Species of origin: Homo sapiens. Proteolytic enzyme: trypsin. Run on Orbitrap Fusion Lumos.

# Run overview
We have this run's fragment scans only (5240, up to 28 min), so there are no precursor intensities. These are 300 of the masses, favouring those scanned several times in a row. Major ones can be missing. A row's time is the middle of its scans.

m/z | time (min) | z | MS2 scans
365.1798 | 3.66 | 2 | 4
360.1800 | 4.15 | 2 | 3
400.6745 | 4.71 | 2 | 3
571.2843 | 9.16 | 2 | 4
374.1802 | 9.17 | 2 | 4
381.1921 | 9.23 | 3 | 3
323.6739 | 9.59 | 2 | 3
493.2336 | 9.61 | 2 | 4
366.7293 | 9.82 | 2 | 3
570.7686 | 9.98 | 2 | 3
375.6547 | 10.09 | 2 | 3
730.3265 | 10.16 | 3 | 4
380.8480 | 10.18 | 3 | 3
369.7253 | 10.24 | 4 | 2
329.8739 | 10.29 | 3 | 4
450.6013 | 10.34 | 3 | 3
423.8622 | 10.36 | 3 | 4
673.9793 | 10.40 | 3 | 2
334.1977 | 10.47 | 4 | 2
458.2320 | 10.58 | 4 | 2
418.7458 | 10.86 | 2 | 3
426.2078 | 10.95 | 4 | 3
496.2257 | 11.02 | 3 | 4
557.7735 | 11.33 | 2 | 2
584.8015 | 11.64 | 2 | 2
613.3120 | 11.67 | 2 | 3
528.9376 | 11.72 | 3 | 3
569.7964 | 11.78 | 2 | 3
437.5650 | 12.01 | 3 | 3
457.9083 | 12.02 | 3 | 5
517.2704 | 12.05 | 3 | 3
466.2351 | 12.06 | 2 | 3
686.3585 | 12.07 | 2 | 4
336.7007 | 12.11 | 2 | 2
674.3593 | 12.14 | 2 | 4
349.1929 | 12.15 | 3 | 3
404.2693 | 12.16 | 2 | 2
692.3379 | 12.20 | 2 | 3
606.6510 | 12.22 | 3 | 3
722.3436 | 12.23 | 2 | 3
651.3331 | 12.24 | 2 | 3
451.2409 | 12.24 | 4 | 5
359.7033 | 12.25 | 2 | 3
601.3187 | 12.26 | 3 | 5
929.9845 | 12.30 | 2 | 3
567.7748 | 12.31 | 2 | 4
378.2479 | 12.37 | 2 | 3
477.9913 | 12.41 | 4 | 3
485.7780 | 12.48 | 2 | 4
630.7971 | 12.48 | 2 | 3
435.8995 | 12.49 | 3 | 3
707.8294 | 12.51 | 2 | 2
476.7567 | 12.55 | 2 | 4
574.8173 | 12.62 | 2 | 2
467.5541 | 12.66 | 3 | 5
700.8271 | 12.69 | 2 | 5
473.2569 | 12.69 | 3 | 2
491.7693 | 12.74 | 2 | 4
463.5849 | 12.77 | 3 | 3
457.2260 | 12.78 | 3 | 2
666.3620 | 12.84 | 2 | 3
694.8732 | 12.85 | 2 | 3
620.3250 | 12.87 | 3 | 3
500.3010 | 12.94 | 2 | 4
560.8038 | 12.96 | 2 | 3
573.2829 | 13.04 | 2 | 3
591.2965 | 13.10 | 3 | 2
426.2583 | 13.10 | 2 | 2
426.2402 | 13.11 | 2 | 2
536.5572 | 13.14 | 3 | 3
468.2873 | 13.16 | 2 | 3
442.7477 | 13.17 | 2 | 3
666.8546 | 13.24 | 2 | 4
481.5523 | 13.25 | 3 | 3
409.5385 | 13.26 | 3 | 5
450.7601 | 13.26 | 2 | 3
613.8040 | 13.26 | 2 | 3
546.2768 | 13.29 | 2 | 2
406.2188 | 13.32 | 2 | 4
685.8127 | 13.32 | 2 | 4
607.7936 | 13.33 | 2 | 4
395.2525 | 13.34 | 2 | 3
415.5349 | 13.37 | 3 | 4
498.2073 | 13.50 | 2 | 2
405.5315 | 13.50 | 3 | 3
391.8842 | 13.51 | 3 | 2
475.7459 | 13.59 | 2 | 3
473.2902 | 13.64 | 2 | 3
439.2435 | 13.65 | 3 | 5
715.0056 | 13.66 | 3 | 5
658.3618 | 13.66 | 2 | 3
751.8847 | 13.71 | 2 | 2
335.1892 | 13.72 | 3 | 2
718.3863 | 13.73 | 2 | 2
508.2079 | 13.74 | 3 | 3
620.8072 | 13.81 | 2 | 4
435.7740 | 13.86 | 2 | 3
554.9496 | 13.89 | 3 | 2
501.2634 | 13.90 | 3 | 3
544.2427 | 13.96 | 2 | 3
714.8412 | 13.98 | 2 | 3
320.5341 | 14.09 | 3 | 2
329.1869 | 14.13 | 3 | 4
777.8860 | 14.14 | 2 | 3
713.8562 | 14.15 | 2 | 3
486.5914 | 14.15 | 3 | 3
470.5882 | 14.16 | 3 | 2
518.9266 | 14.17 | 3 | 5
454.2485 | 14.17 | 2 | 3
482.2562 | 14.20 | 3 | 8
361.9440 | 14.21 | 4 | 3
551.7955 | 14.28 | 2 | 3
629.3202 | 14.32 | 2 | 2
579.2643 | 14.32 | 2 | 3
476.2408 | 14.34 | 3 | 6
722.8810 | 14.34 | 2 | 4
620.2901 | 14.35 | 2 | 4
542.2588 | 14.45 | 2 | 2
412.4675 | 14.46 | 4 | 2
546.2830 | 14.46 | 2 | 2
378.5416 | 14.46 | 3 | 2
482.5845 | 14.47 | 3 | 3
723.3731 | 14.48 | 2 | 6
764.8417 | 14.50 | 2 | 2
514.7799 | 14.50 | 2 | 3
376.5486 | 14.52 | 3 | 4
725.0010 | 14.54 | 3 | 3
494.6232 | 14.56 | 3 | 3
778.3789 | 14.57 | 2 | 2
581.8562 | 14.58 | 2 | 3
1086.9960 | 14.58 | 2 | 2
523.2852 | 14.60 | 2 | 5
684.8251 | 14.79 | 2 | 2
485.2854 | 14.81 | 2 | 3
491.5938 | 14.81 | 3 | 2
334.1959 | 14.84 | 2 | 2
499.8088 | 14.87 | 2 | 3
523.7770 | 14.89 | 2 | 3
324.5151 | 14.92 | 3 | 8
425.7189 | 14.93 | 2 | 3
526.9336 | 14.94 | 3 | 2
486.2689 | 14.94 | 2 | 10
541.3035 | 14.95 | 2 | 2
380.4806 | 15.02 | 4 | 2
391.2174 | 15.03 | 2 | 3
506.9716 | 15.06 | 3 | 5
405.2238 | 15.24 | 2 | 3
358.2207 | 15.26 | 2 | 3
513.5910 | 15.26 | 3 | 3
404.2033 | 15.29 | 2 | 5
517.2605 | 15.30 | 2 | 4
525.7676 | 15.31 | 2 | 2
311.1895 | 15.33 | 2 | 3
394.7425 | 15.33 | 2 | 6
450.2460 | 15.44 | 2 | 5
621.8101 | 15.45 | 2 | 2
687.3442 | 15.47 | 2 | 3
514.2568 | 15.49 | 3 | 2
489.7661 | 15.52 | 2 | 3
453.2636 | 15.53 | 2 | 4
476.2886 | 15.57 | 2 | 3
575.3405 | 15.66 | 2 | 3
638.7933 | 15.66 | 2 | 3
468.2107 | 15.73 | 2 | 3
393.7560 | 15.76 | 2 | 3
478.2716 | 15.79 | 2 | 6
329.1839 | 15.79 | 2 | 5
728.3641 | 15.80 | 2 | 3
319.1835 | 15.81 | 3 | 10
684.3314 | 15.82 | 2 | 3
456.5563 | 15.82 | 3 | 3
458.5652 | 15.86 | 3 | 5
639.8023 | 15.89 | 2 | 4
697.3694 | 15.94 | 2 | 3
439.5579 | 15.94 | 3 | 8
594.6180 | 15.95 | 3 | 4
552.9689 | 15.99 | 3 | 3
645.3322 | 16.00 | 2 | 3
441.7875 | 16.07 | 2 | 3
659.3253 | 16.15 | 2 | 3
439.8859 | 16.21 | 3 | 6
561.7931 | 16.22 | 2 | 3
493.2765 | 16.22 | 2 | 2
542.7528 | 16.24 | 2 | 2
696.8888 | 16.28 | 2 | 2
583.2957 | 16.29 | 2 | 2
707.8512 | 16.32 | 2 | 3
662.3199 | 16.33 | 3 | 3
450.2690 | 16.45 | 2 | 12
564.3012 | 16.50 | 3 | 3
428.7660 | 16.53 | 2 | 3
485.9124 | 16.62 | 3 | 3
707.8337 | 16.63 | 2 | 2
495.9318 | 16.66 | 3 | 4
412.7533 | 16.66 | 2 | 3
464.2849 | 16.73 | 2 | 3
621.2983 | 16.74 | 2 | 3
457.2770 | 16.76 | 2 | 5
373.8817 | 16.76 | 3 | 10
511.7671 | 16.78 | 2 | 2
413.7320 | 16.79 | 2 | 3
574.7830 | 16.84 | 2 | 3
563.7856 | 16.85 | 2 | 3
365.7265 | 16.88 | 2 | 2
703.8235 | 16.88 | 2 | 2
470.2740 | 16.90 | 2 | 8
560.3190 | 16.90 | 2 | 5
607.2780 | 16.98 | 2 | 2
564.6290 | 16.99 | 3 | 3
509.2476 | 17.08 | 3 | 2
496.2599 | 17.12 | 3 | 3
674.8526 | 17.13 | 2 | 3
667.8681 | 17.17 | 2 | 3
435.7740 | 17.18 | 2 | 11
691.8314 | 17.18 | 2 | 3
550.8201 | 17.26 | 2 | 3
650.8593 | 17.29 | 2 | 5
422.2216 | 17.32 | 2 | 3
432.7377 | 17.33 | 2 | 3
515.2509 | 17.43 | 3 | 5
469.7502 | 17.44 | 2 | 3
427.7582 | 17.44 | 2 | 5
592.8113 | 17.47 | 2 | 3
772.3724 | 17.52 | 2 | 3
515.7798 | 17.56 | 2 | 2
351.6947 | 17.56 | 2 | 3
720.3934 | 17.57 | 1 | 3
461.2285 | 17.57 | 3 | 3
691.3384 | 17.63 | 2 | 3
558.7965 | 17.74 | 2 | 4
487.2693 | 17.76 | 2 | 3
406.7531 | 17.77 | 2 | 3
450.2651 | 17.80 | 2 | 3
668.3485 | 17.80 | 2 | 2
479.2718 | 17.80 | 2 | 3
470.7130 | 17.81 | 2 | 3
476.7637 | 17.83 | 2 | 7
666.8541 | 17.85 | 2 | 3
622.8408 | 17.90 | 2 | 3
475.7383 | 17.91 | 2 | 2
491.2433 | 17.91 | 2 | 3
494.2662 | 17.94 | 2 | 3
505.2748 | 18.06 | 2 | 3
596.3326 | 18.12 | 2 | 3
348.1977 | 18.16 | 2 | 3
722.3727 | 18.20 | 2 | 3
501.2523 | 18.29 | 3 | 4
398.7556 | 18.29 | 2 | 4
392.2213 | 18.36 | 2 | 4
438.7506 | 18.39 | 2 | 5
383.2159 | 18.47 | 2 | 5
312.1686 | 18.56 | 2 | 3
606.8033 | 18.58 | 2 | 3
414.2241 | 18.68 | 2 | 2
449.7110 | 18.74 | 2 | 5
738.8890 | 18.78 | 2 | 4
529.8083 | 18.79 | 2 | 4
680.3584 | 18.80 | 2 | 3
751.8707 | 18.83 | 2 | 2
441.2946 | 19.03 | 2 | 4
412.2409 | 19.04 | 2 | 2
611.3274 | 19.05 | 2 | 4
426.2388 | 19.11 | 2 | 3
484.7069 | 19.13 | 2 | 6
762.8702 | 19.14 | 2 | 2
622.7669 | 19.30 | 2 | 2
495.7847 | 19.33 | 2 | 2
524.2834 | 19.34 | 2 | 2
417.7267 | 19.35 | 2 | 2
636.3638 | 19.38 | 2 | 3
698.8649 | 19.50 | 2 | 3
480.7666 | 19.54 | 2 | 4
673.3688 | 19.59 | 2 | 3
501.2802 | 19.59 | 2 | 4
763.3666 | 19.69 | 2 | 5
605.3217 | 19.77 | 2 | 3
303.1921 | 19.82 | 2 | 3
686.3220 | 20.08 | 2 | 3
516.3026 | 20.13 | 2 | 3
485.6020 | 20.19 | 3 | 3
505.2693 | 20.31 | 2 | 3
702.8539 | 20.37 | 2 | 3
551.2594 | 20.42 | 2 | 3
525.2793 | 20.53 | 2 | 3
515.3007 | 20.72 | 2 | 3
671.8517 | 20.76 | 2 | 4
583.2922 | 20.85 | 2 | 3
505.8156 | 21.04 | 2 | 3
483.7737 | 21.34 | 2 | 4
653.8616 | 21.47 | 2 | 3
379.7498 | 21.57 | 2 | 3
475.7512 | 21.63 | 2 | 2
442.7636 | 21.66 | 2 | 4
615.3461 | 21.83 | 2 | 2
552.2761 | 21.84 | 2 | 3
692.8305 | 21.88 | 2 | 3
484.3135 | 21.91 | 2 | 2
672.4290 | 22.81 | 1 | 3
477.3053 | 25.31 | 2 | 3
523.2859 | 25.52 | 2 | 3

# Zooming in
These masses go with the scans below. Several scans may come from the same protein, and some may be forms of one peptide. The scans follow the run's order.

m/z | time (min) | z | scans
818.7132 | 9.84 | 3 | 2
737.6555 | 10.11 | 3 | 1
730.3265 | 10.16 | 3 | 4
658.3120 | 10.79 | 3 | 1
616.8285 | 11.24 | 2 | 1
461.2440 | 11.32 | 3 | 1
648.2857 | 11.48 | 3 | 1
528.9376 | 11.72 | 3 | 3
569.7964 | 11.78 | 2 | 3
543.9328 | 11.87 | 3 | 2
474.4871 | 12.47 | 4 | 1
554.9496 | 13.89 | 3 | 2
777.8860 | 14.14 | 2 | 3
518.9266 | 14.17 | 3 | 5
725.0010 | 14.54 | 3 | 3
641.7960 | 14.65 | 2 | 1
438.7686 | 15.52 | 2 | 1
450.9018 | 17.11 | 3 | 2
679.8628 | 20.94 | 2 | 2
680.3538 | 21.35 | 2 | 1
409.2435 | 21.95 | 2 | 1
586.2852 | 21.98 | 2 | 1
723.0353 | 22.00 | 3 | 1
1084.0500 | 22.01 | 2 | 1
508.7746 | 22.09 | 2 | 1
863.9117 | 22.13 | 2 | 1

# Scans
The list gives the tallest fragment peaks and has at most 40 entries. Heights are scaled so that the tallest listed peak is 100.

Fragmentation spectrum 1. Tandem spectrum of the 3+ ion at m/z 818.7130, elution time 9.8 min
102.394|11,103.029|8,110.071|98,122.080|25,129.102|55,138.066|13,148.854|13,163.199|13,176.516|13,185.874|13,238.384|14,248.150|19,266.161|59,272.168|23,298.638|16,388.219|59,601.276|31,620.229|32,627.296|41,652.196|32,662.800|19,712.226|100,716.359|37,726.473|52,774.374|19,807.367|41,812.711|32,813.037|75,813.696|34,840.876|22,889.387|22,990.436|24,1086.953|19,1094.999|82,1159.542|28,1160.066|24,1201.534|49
Assigned peaks:
388.219 y4
774.374 y8
1201.534 y12
601.276 y12++
1094.999 y22++
266.161 b2
716.359 b7
627.296 b12++
840.876 b16++
990.436 b19++
129.102 y1-H2O
248.150 b2-H2O
812.711 p-H2O+++
813.037 p-NH3+++
110.071 imm H
Proposed peptide: HKGGQAHHGTQNPSQDQGNSPSGK
Probability: 90%
Not ruled out: none in contention

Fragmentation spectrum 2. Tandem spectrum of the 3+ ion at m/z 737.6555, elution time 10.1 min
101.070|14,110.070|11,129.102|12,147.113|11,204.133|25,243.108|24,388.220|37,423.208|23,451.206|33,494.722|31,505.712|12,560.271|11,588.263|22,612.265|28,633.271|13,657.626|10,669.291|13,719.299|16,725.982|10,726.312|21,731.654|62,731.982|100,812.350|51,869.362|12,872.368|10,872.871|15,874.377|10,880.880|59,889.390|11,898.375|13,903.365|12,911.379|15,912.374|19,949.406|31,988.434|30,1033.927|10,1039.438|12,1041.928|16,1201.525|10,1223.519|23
Assigned peaks:
147.113 y1
204.133 y2
388.220 y4
911.379 y9
1039.438 y10
1223.519 y12
612.265 y12++
669.291 y13++
812.350 y16++
880.880 y17++
949.406 y18++
243.108 b3
451.206 b5
588.263 b6
874.377 b9
988.434 b10
494.722 b10++
719.299 b14++
912.374 b18++
129.102 y1-H2O
872.368 y17-NH3++
903.365 b18-H2O++
423.208 a5
560.271 a6
731.654 p-H2O+++
731.982 p-NH3+++
101.070 imm Q
110.070 imm H
872.871 y17-NH3++ M+1
Proposed peptide: GGQAHHGTQNPSQDQGNSPSGK with a sodium ion in place of a proton (+21.982 Da); the site is not settled
Probability: 90%
Not ruled out: none in contention

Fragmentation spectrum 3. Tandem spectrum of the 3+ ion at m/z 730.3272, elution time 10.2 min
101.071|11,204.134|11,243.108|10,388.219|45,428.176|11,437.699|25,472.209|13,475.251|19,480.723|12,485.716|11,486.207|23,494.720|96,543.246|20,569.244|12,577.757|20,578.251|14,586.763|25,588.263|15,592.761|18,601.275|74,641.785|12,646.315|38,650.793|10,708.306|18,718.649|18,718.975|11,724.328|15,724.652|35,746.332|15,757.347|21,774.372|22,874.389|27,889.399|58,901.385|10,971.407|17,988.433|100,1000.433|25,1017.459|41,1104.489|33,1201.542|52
Against scan 2, this peptide measures about 21.98 Da lighter. The peaks in common include that scan's b3, b6, b9, b10, b10++, y2 and y4. Shifted by that mass, divided by the ion's charge: scan 2's b14++ to 708.306, b18++ to 901.385, y9 to 889.399, y10 to 1017.459, y12 to 1201.542.
Assigned peaks:
204.134 y2
388.219 y4
475.251 y5
646.315 y7
774.372 y8
889.399 y9
1017.459 y10
1104.489 y11
1201.542 y12
601.275 y12++
243.108 b3
588.263 b6
746.332 b8
874.389 b9
437.699 b9++
988.433 b10
494.720 b10++
543.246 b11++
586.763 b12++
650.793 b13++
708.306 b14++
901.385 b18++
757.347 y8-NH3
1000.433 y10-NH3
592.761 y12-NH3++
971.407 b10-NH3
485.716 b10-H2O++
486.207 b10-NH3++
577.757 b12-H2O++
578.251 b12-NH3++
641.785 b13-H2O++
724.328 p-H2O+++
724.652 p-NH3+++
428.176 internal-PSQD
101.071 imm Q
Proposed peptide: GGQAHHGTQNPSQDQGNSPSGK
Probability: 99%
Not ruled out: none in contention

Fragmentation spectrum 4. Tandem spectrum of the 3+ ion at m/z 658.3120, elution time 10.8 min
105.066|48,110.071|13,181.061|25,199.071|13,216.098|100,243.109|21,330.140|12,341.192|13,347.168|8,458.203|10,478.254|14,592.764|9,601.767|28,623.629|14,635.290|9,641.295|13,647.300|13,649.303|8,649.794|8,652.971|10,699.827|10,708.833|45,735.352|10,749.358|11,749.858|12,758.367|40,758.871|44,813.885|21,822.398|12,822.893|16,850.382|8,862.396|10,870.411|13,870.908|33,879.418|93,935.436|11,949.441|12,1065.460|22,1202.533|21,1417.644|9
Assigned peaks:
341.192 y3
478.254 y4
735.352 y6
850.382 y7
1065.460 y9
1202.533 y10
601.767 y10++
708.833 y12++
758.367 y13++
822.398 y14++
879.418 y15++
216.098 b2
330.140 b3
458.203 b4
592.764 y10-H2O++
649.303 y11-H2O++
649.794 y11-NH3++
699.827 y12-H2O++
749.358 y13-H2O++
749.858 y13-NH3++
813.885 y14-NH3++
870.411 y15-H2O++
870.908 y15-NH3++
199.071 b2-NH3
243.109 internal-QN
110.071 imm H
758.871 y13++ M+1
822.893 y14++ M+1
Proposed peptide: SQNQVTIHSQDQEHGHK
Probability: 99%
Not ruled out: none in contention

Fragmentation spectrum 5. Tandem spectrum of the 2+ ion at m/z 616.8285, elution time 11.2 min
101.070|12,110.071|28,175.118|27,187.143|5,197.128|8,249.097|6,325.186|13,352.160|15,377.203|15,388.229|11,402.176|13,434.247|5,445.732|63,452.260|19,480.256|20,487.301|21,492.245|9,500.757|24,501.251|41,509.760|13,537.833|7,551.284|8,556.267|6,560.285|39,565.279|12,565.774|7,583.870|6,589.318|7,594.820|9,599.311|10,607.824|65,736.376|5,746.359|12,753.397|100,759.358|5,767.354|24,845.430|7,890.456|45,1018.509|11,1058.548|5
Assigned peaks:
175.118 y1
388.229 y3
487.301 y4
753.397 y6
377.203 y6++
890.456 y7
445.732 y7++
1018.509 y8
509.760 y8++
560.285 y9++
480.256 b4
746.359 b6
845.430 b7
736.376 y6-NH3
500.757 y8-H2O++
501.251 y8-NH3++
551.284 y9-H2O++
197.128 b2-H2O
325.186 b3-H2O
187.143 a2
452.260 a4
607.824 p-H2O++
101.070 imm Q
110.071 imm H
Proposed peptide: LTQHHEVNVR
Probability: 99%
Not ruled out: none in contention

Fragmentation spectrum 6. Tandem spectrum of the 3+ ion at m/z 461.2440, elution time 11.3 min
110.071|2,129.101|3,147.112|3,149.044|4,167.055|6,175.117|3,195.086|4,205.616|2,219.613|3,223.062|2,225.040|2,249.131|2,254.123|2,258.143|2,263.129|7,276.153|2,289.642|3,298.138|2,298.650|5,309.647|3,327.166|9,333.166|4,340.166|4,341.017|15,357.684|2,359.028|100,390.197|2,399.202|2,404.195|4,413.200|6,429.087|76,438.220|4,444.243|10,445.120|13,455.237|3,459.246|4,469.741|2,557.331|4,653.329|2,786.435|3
Assigned peaks:
147.112 y1
276.153 y2
444.243 y4
557.331 y5
786.435 y7
438.220 b4
219.613 b4++
263.129 b5++
298.650 b6++
413.200 b8++
469.741 b9++
129.101 y1-H2O
258.143 y2-H2O
254.123 b5-H2O++
289.642 b6-H2O++
340.166 b7-H2O++
404.195 b8-H2O++
455.237 p-H2O+++
298.138 internal-PAE
110.071 imm H
Proposed peptide: SRGHSATQLPAEK
Probability: 99%
Not ruled out: none in contention

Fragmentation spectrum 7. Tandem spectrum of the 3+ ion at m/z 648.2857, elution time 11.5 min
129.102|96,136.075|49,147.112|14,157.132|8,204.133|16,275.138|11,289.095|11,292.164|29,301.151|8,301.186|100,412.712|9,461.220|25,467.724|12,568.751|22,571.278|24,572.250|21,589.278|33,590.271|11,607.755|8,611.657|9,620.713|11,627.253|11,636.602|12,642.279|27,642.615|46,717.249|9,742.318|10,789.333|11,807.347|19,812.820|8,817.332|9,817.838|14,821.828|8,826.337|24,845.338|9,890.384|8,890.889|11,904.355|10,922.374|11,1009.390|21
Assigned peaks:
147.112 y1
204.133 y2
301.186 y3
461.220 y4
589.278 y5
807.347 y6
922.374 y7
1009.390 y8
826.337 y13++
890.384 y14++
292.164 b2
467.724 b7++
568.751 b9++
821.828 b12++
129.102 y1-H2O
572.250 y5-NH3
904.355 y7-H2O
817.332 y13-H2O++
817.838 y13-NH3++
275.138 b2-NH3
812.820 b12-H2O++
642.279 p-H2O+++
642.615 p-NH3+++
289.095 internal-C(+57.02)Q
717.249 internal-PEC(+57.02)QSD
136.075 imm Y
890.889 y14++ M+1
Proposed peptide: YKKPEC(+57.02)QSDW(+31.99)QC(+57.02)PGK
Probability: 90%
Not ruled out: none in contention

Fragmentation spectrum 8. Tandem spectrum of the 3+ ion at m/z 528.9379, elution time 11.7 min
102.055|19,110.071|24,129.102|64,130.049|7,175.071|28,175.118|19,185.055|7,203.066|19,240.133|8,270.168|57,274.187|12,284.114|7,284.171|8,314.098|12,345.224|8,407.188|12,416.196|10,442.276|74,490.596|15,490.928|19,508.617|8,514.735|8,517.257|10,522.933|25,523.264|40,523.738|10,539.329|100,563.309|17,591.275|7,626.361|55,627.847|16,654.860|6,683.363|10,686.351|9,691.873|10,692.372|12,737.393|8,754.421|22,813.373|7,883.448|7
Assigned peaks:
175.118 y1
345.224 y3
442.276 y4
539.329 y5
270.168 y5++
626.361 y6
754.421 y7
563.309 y10++
691.873 y12++
490.596 y13+++
203.066 b2
416.196 b7++
523.738 b9++
737.393 y7-NH3
683.363 y12-NH3++
185.055 b2-H2O
314.098 b3-H2O
813.373 b7-H2O
407.188 b7-H2O++
514.735 b9-H2O++
175.071 a2
522.933 p-H2O+++
523.264 p-NH3+++
102.055 imm E
490.928 y13+++ M+1
692.372 y12++ M+1
Proposed peptide: DSEKNKEQSPPGLR
Probability: 99%
Not ruled out: none in contention

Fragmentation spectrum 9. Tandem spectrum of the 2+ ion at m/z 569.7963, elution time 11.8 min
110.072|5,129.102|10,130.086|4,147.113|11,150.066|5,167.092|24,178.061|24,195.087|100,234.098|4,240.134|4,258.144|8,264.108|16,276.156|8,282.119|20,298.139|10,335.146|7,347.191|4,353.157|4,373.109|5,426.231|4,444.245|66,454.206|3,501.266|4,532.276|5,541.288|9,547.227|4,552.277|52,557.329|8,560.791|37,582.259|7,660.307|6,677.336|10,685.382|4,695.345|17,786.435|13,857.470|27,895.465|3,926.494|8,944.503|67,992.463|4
Against scan 6, the neutral mass is about 243.13 Da lighter. Recurring here: scan 6's y1, y2, y4, y5 and y7. Shifted by that mass: scan 6's b4 to 195.087 (b2 here).
Assigned peaks:
147.113 y1
276.156 y2
347.191 y3
444.245 y4
557.329 y5
685.382 y6
786.435 y7
857.470 y8
944.503 y9
541.288 y10++
195.087 b2
282.119 b3
353.157 b4
454.206 b5
582.259 b6
695.345 b7
129.102 y1-H2O
130.086 y1-NH3
258.144 y2-H2O
426.231 y4-H2O
926.494 y9-H2O
532.276 y10-H2O++
264.108 b3-H2O
335.146 b4-H2O
677.336 b7-H2O
167.092 a2
560.791 p-H2O++
298.139 internal-PAE
110.072 imm H
Proposed peptide: GHSATQLPAEK
Probability: 99%
Not ruled out: none in contention

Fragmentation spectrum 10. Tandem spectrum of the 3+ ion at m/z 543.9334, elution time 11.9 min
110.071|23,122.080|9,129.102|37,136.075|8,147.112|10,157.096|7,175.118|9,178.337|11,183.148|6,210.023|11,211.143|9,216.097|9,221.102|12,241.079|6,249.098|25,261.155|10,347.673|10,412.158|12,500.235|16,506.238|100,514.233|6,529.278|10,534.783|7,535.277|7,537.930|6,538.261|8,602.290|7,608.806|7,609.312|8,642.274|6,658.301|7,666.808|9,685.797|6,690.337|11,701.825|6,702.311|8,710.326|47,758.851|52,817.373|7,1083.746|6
Assigned peaks:
147.112 y1
261.155 y2
602.290 y10++
666.808 y11++
710.326 y12++
758.851 y13++
506.238 y13+++
211.143 b2
129.102 y1-H2O
658.301 y11-NH3++
183.148 a2
537.930 p-H2O+++
538.261 p-NH3+++
642.274 internal-PSQ(+0.98)AQE
110.071 imm H
136.075 imm Y
Proposed peptide: IPSQ(+0.98)AQEYGHKENK
Probability: 80%
Not ruled out: IPSQAQ(+0.98)EYGHKENK (5%)
Too few site-determining ions to place the modification firmly.

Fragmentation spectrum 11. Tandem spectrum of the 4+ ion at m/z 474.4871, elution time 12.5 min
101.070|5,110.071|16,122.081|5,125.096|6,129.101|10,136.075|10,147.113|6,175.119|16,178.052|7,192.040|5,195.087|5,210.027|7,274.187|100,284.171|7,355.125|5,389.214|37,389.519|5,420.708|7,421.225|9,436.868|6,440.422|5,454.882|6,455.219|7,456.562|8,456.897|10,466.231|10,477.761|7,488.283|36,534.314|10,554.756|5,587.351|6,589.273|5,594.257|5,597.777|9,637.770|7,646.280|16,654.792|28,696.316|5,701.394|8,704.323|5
Assigned peaks:
175.119 y1
274.187 y2
389.214 y3
488.283 y4
587.351 y5
701.394 y6
597.777 b10++
654.792 b11++
436.868 b11+++
704.323 b12++
646.280 b11-NH3++
195.087 internal-GH
101.070 imm Q
110.071 imm H
136.075 imm Y
Proposed peptide: NSHQNKGHYQNVVDVR
Probability: 90%
Not ruled out: none in contention

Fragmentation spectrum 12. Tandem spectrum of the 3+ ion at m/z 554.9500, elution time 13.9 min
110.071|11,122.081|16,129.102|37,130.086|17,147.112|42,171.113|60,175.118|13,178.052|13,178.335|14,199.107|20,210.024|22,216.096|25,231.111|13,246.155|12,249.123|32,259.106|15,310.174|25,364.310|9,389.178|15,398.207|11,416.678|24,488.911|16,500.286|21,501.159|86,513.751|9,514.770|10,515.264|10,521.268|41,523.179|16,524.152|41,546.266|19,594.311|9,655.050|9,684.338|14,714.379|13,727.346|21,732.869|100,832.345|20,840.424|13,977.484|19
Assigned peaks:
175.118 y1
246.155 y2
727.346 y6
840.424 y7
977.484 y8
684.338 y11++
732.869 y12++
488.911 y12+++
199.107 b2
171.113 a2
389.178 internal-PYQ
110.071 imm H
Proposed peptide: TPPYQVHISHQEAR
Probability: 99%
Not ruled out: none in contention

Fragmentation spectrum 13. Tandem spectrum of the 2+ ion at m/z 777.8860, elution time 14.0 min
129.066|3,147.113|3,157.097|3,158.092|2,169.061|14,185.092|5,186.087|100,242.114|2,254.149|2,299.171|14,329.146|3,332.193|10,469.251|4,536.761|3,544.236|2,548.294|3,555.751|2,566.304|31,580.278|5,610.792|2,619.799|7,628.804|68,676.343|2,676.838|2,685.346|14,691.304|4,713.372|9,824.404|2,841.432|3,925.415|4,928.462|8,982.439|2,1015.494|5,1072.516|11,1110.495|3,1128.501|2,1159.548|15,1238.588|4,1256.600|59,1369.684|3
Assigned peaks:
147.113 y1
332.193 y3
469.251 y4
566.304 y5
713.372 y6
841.432 y7
928.462 y8
1015.494 y9
1072.516 y10
536.761 y10++
1159.548 y11
580.278 y11++
1256.600 y12
628.804 y12++
1369.684 y13
685.346 y13++
186.087 b2
299.171 b3
1238.588 y12-H2O
619.799 y12-H2O++
676.343 y13-H2O++
676.838 y13-NH3++
169.061 b2-NH3
158.092 a2
157.097 internal-PS-CO
185.092 internal-PS
242.114 internal-PSG
329.146 internal-PSGS
544.236 internal-PSGSSQ
Proposed peptide: GQLPSGSSQFPHGQK
Probability: 99%
Not ruled out: none in contention

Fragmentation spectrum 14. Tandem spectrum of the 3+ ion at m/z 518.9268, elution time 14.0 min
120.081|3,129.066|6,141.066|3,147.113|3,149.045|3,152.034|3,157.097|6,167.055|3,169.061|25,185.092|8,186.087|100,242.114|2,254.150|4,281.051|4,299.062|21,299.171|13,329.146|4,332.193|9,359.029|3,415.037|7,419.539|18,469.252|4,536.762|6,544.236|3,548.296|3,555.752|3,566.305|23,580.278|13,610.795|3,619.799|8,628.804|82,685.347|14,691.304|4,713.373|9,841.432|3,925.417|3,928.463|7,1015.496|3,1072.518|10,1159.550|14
The same neutral mass as scan 13, at another charge and at about the same time. Recurring here: scan 13's y8, y9, y10, y10++, y11, y11++, y12++ and y13++.
Assigned peaks:
147.113 y1
332.193 y3
469.252 y4
566.305 y5
713.373 y6
841.432 y7
928.463 y8
1015.496 y9
1072.518 y10
536.762 y10++
1159.550 y11
580.278 y11++
628.804 y12++
419.539 y12+++
685.347 y13++
186.087 b2
299.171 b3
619.799 y12-H2O++
169.061 b2-NH3
157.097 internal-PS-CO
185.092 internal-PS
242.114 internal-PSG
329.146 internal-PSGS
544.236 internal-PSGSSQ
120.081 imm F
Proposed peptide: GQLPSGSSQFPHGQK
Probability: 99%
Not ruled out: none in contention

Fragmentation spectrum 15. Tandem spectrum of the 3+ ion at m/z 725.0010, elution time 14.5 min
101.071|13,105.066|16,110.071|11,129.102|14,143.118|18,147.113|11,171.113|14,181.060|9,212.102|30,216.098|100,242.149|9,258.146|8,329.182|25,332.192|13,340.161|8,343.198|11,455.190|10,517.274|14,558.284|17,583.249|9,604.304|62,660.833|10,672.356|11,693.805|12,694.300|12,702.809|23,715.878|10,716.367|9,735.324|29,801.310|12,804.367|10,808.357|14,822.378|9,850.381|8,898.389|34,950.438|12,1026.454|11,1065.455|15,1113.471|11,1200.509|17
Assigned peaks:
147.113 y1
332.192 y3
517.274 y5
604.304 y6
822.378 y7
950.438 y8
1065.455 y9
702.809 y12++
808.357 y14++
216.098 b2
329.182 b3
558.284 b5
129.102 y1-H2O
804.367 y7-H2O
693.805 y12-H2O++
694.300 y12-NH3++
850.381 y15-NH3++
212.102 internal-PN
242.149 internal-QI
340.161 internal-PNQ
343.198 internal-IQT
455.190 internal-PNQD
583.249 internal-PNQDQ
801.310 internal-PNQDQW(+31.99)
101.071 imm Q
Proposed peptide: SQIQTPNPNQDQW(+31.99)SGQNAK
Probability: 90%
Not ruled out: none in contention

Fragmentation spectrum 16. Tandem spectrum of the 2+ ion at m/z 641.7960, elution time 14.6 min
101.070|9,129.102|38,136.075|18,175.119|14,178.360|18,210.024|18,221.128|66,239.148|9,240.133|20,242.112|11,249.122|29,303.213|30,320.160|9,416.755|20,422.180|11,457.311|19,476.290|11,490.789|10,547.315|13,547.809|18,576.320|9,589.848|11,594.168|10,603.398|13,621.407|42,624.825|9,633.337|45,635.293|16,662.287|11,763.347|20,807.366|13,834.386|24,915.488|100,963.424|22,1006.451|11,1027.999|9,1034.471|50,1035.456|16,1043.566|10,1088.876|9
Assigned peaks:
175.119 y1
422.180 y3
635.293 y5
763.347 y6
834.386 y7
963.424 y8
1034.471 y9
249.122 b2
320.160 b3
221.128 a2
101.070 imm Q
Proposed peptide: TFAEAQNVC(+57.02)SR
Probability: 99%
Not ruled out: none in contention

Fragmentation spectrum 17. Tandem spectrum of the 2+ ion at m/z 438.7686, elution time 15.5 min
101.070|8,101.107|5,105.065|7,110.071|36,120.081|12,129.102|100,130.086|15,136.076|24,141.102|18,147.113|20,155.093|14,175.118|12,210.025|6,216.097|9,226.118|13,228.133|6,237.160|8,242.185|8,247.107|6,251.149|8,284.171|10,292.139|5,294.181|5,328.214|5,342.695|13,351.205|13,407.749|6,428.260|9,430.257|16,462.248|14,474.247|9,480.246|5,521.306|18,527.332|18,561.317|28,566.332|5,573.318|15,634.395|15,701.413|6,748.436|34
Assigned peaks:
147.113 y1
294.181 y2
351.205 y3
521.306 y5
634.395 y6
748.436 y7
129.102 y1-H2O
130.086 y1-NH3
226.118 b2-NH3
566.332 b6-NH3
101.107 a1
430.257 p-NH3++
228.133 internal-GLG
120.081 imm F
Proposed peptide: KNIGLGFK
Probability: 99%
Not ruled out: none in contention

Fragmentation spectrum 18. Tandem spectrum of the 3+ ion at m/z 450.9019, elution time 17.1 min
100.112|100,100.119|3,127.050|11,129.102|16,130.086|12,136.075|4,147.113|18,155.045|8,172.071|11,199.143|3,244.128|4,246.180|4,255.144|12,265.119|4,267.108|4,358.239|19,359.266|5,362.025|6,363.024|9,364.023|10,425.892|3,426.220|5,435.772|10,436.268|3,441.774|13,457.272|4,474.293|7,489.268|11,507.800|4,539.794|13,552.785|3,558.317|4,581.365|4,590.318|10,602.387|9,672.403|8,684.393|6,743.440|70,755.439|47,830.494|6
Assigned peaks:
147.113 y1
246.180 y2
359.266 y3
474.293 y4
602.387 y5
358.239 y6++
830.494 y7
489.268 y8++
539.794 y9++
590.318 y10++
172.071 b2
129.102 y1-H2O
130.086 y1-NH3
457.272 y8-CH4SO++
558.317 y10-CH4SO++
155.045 b2-NH3
Proposed peptide: GNTTM(+15.99)DIKDLVK
Probability: 99%
Not ruled out: none in contention

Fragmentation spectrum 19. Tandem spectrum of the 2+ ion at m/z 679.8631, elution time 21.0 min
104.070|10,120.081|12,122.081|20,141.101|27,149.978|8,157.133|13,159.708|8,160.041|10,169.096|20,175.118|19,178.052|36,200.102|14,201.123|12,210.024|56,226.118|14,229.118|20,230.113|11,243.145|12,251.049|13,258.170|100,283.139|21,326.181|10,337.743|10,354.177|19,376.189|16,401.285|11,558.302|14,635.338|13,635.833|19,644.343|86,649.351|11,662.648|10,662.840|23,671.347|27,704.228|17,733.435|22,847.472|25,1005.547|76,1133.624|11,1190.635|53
Assigned peaks:
175.118 y1
401.285 y3
733.435 y6
847.472 y7
1005.547 y9
1190.635 y11
644.343 y12++
169.096 b2
226.118 b3
354.177 b4
558.302 y10-H2O++
635.338 y12-H2O++
635.833 y12-NH3++
141.101 a2
326.181 a4
671.347 p-NH3++
283.139 internal-PGQ
120.081 imm F
Proposed peptide: APGQGTNGFQLLR
Probability: 99%
Not ruled out: none in contention

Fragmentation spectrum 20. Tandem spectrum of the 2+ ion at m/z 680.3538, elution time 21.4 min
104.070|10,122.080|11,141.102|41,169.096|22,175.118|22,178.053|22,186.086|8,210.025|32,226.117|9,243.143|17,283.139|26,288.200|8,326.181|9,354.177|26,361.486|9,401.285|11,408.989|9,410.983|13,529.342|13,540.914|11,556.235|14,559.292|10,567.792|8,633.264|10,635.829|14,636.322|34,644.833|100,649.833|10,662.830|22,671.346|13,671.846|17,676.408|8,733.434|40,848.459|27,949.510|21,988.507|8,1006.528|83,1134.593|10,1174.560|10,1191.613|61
Relative to scan 19, this peptide measures about 0.98 Da heavier. Recurring here: scan 19's b2, b3, b4, y1, y3 and y6. Shifted by that mass, divided by the ion's charge: scan 19's y7 to 848.459, y9 to 1006.528, y11 to 1191.613, y12++ to 644.833.
Assigned peaks:
175.118 y1
288.200 y2
401.285 y3
529.342 y4
676.408 y5
733.434 y6
848.459 y7
949.510 y8
1006.528 y9
1134.593 y10
567.792 y10++
1191.613 y11
644.833 y12++
169.096 b2
226.117 b3
354.177 b4
988.507 y9-H2O
559.292 y10-NH3++
635.829 y12-H2O++
636.322 y12-NH3++
141.102 a2
326.181 a4
671.346 p-H2O++
671.846 p-NH3++
186.086 internal-GQ
283.139 internal-PGQ
556.235 internal-PGQGTN(+0.98)
Proposed peptide: APGQGTN(+0.98)GFQLLR
Probability: 99%
Not ruled out: none in contention

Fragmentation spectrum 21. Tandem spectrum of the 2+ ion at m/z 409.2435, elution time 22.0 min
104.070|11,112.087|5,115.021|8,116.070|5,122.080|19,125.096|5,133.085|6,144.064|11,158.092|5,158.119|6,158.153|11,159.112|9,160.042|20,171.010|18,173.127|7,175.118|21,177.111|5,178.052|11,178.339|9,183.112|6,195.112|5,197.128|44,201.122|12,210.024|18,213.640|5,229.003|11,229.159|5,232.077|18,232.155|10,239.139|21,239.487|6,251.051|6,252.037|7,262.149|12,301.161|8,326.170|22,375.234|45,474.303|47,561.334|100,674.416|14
Assigned peaks:
175.118 y1
262.149 y2
375.234 y3
474.303 y4
561.334 y5
674.416 y6
144.064 b1
158.092 y1-NH3
239.139 b2-H2O
326.170 b3-H2O
116.070 a1
173.127 internal-LS-CO
183.112 internal-LS-H2O
201.122 internal-LS
112.087 imm R-NH3
Proposed peptide: (+42.01)-TLSVLSR
Probability: 99%
Not ruled out: none in contention

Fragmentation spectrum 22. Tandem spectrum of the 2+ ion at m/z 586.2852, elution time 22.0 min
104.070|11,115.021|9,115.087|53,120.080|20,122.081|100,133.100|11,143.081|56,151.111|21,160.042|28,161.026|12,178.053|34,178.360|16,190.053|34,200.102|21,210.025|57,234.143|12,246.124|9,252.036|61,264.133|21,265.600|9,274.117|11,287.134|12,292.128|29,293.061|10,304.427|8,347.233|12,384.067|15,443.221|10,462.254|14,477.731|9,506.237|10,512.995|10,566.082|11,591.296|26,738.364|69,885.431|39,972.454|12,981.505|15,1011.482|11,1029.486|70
Assigned peaks:
234.143 y2
347.233 y3
462.254 y4
591.296 y5
738.364 y6
885.431 y7
443.221 y7++
972.454 y8
1029.486 y9
143.081 b2
200.102 b3
287.134 b4
477.731 y8-H2O++
1011.482 y9-H2O
506.237 y9-H2O++
115.087 a2
274.117 internal-GSF-H2O
292.128 internal-GSF
120.080 imm F
Proposed peptide: AAGSFFEDLSK
Probability: 99%
Not ruled out: none in contention

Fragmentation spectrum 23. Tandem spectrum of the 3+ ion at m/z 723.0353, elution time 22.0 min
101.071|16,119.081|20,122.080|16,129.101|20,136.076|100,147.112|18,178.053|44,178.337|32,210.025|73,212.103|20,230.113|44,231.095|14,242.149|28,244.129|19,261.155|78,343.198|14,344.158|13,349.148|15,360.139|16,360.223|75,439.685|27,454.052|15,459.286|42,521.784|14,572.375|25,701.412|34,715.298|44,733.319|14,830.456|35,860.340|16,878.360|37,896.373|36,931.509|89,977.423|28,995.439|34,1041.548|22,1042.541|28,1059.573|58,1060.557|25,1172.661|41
Assigned peaks:
147.112 y1
261.155 y2
360.223 y3
459.286 y4
572.375 y5
701.412 y6
830.456 y7
931.509 y8
1059.573 y9
1172.661 y10
230.113 b2
344.158 b4
733.319 b8
896.373 b9
995.439 b10
129.101 y1-H2O
244.129 y2-NH3
343.198 y3-NH3
1041.548 y9-H2O
1042.541 y9-NH3
212.103 b2-H2O
715.298 b8-H2O
878.360 b9-H2O
977.423 b10-H2O
231.095 internal-TE
242.149 internal-LQ
360.139 internal-TEE
101.071 imm Q
136.076 imm Y
Proposed peptide: TQGGSQSSYVLQTEELVVNK
Probability: 99%
Not ruled out: none in contention

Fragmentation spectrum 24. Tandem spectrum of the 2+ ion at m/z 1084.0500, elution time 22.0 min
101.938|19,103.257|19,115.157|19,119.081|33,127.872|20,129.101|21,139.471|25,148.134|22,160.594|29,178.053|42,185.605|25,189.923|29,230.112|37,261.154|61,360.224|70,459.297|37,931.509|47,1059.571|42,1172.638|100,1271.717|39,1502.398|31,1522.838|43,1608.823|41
Same neutral mass as scan 23, at another charge and at about the same time. Recurring here: scan 23's b2, y2, y3, y4, y8, y9 and y10.
Assigned peaks:
261.154 y2
360.224 y3
459.297 y4
931.509 y8
1059.571 y9
1172.638 y10
1271.717 y11
1608.823 y14
230.112 b2
129.101 y1-H2O
Proposed peptide: TQGGSQSSYVLQTEELVVNK
Probability: 90%
Not ruled out: none in contention

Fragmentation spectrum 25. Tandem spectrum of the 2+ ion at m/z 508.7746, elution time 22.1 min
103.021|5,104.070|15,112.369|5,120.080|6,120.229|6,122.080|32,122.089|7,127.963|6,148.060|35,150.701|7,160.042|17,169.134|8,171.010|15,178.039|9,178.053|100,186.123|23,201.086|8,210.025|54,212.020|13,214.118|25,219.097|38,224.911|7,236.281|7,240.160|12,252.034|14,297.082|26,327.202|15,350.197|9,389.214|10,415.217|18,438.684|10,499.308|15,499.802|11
Assigned peaks:
148.060 y1
219.097 y2
415.217 y4
214.118 b2
327.202 b3
201.086 y2-H2O
186.123 a2
389.214 internal-IFQ
120.080 imm F
Proposed peptide: NVIFQPVAE
Probability: 99%
Not ruled out: none in contention

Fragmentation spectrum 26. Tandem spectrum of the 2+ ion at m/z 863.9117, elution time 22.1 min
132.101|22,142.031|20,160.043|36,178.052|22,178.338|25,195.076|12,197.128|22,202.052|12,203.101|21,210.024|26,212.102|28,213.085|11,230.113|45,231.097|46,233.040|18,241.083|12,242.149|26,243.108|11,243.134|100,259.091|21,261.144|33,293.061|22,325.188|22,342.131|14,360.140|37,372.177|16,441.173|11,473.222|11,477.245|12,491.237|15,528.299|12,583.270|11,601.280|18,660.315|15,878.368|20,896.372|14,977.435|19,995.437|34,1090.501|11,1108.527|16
Relative to scan 23, this peptide measures about 440.28 Da lighter. The peaks in common include that scan's b2, b9 and b10. Moved by the same mass: that scan's y5 to 132.101 (y1 here), y6 to 261.144 (y2 here), y8 to 491.237 (y4 here).
Assigned peaks:
132.101 y1
261.144 y2
491.237 y4
230.113 b2
896.372 b9
995.437 b10
1108.527 b11
243.134 y2-H2O
372.177 y3-H2O
473.222 y4-H2O
601.280 y5-H2O
212.102 b2-H2O
213.085 b2-NH3
878.368 b9-H2O
977.435 b10-H2O
203.101 internal-TE-CO
231.097 internal-TE
241.083 internal-EE-H2O
242.149 internal-LQ
243.108 internal-QGG
259.091 internal-EE
342.131 internal-TEE-H2O
360.140 internal-TEE
Proposed peptide: TQGGSQSSYVLQTEEL
Probability: 90%
Not ruled out: none in contention

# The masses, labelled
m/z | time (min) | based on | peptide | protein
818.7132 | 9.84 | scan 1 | HKGGQAHHGTQNPSQDQGNSPSGK | SEMG2
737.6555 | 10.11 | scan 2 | GGQAHHGTQNPSQDQGNSPSGK with a sodium ion in place of a proton (+21.982 Da) (unlocalised) | SEMG2
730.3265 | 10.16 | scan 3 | GGQAHHGTQNPSQDQGNSPSGK | SEMG2
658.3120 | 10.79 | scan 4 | SQNQVTIHSQDQEHGHK | SEMG2
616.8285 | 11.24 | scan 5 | LTQHHEVNVR | H1-6
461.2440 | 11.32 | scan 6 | SRGHSATQLPAEK | H1-7
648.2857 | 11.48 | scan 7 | YKKPEC(+57.02)QSDW(+31.99)QC(+57.02)PGK | SLPI
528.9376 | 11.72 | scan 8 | DSEKNKEQSPPGLR | FAM209A (or a close relative)
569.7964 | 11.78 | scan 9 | GHSATQLPAEK | H1-7
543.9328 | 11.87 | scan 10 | IPSQ(+0.98)AQEYGHKENK (site uncertain) | SEMG2
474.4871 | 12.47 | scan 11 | NSHQNKGHYQNVVDVR | SEMG2
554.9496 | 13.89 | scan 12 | TPPYQVHISHQEAR | SPAG11A
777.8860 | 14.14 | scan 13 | GQLPSGSSQFPHGQK | SEMG2
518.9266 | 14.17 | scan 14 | GQLPSGSSQFPHGQK | SEMG2
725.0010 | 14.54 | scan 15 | SQIQTPNPNQDQW(+31.99)SGQNAK | SEMG2
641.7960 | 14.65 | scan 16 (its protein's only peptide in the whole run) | TFAEAQNVC(+57.02)SR | PRG3 (rests on one peptide)
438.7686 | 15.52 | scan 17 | KNIGLGFK | RPS11
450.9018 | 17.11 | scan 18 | GNTTM(+15.99)DIKDLVK | CABYR (or a close relative)
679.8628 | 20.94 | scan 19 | APGQGTNGFQLLR | SPAG11A (or a close relative)
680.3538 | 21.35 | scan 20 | APGQGTN(+0.98)GFQLLR | SPAG11A (or a close relative)
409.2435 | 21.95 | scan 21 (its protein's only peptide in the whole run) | (+42.01)-TLSVLSR | PIR (or a close relative) (rests on one peptide)
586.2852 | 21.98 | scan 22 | AAGSFFEDLSK | CIMAP1B
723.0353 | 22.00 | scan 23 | TQGGSQSSYVLQTEELVVNK | SEMG2
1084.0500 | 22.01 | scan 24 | TQGGSQSSYVLQTEELVVNK | SEMG2
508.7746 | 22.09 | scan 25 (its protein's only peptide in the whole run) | NVIFQPVAE | PFKP (rests on one peptide)
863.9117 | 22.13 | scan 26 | TQGGSQSSYVLQTEEL | SEMG2

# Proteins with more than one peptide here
- Scans 1, 2, 3, 4, 10, 11, 13, 14, 15, 23, 24 and 26: 9 peptides of Semenogelin-2 (SEMG2, Q02383). These scans cover residues 30-44, 130-153, 186-205, 212-227, 326-342, 392-405 and 506-524 of its 582 residues.
- Scans 6 and 9: 2 peptides of Testis-specific H1 histone (H1-7, Q75WM6). These scans cover residues 32-44 of its 255 residues.
- Scans 12, 19 and 20: 2 peptides of Sperm-associated antigen 11A (SPAG11A, Q6PDA7). These scans cover residues 43-55 and 67-80 of its 123 residues. 1 of the peptides could also come from a close relative.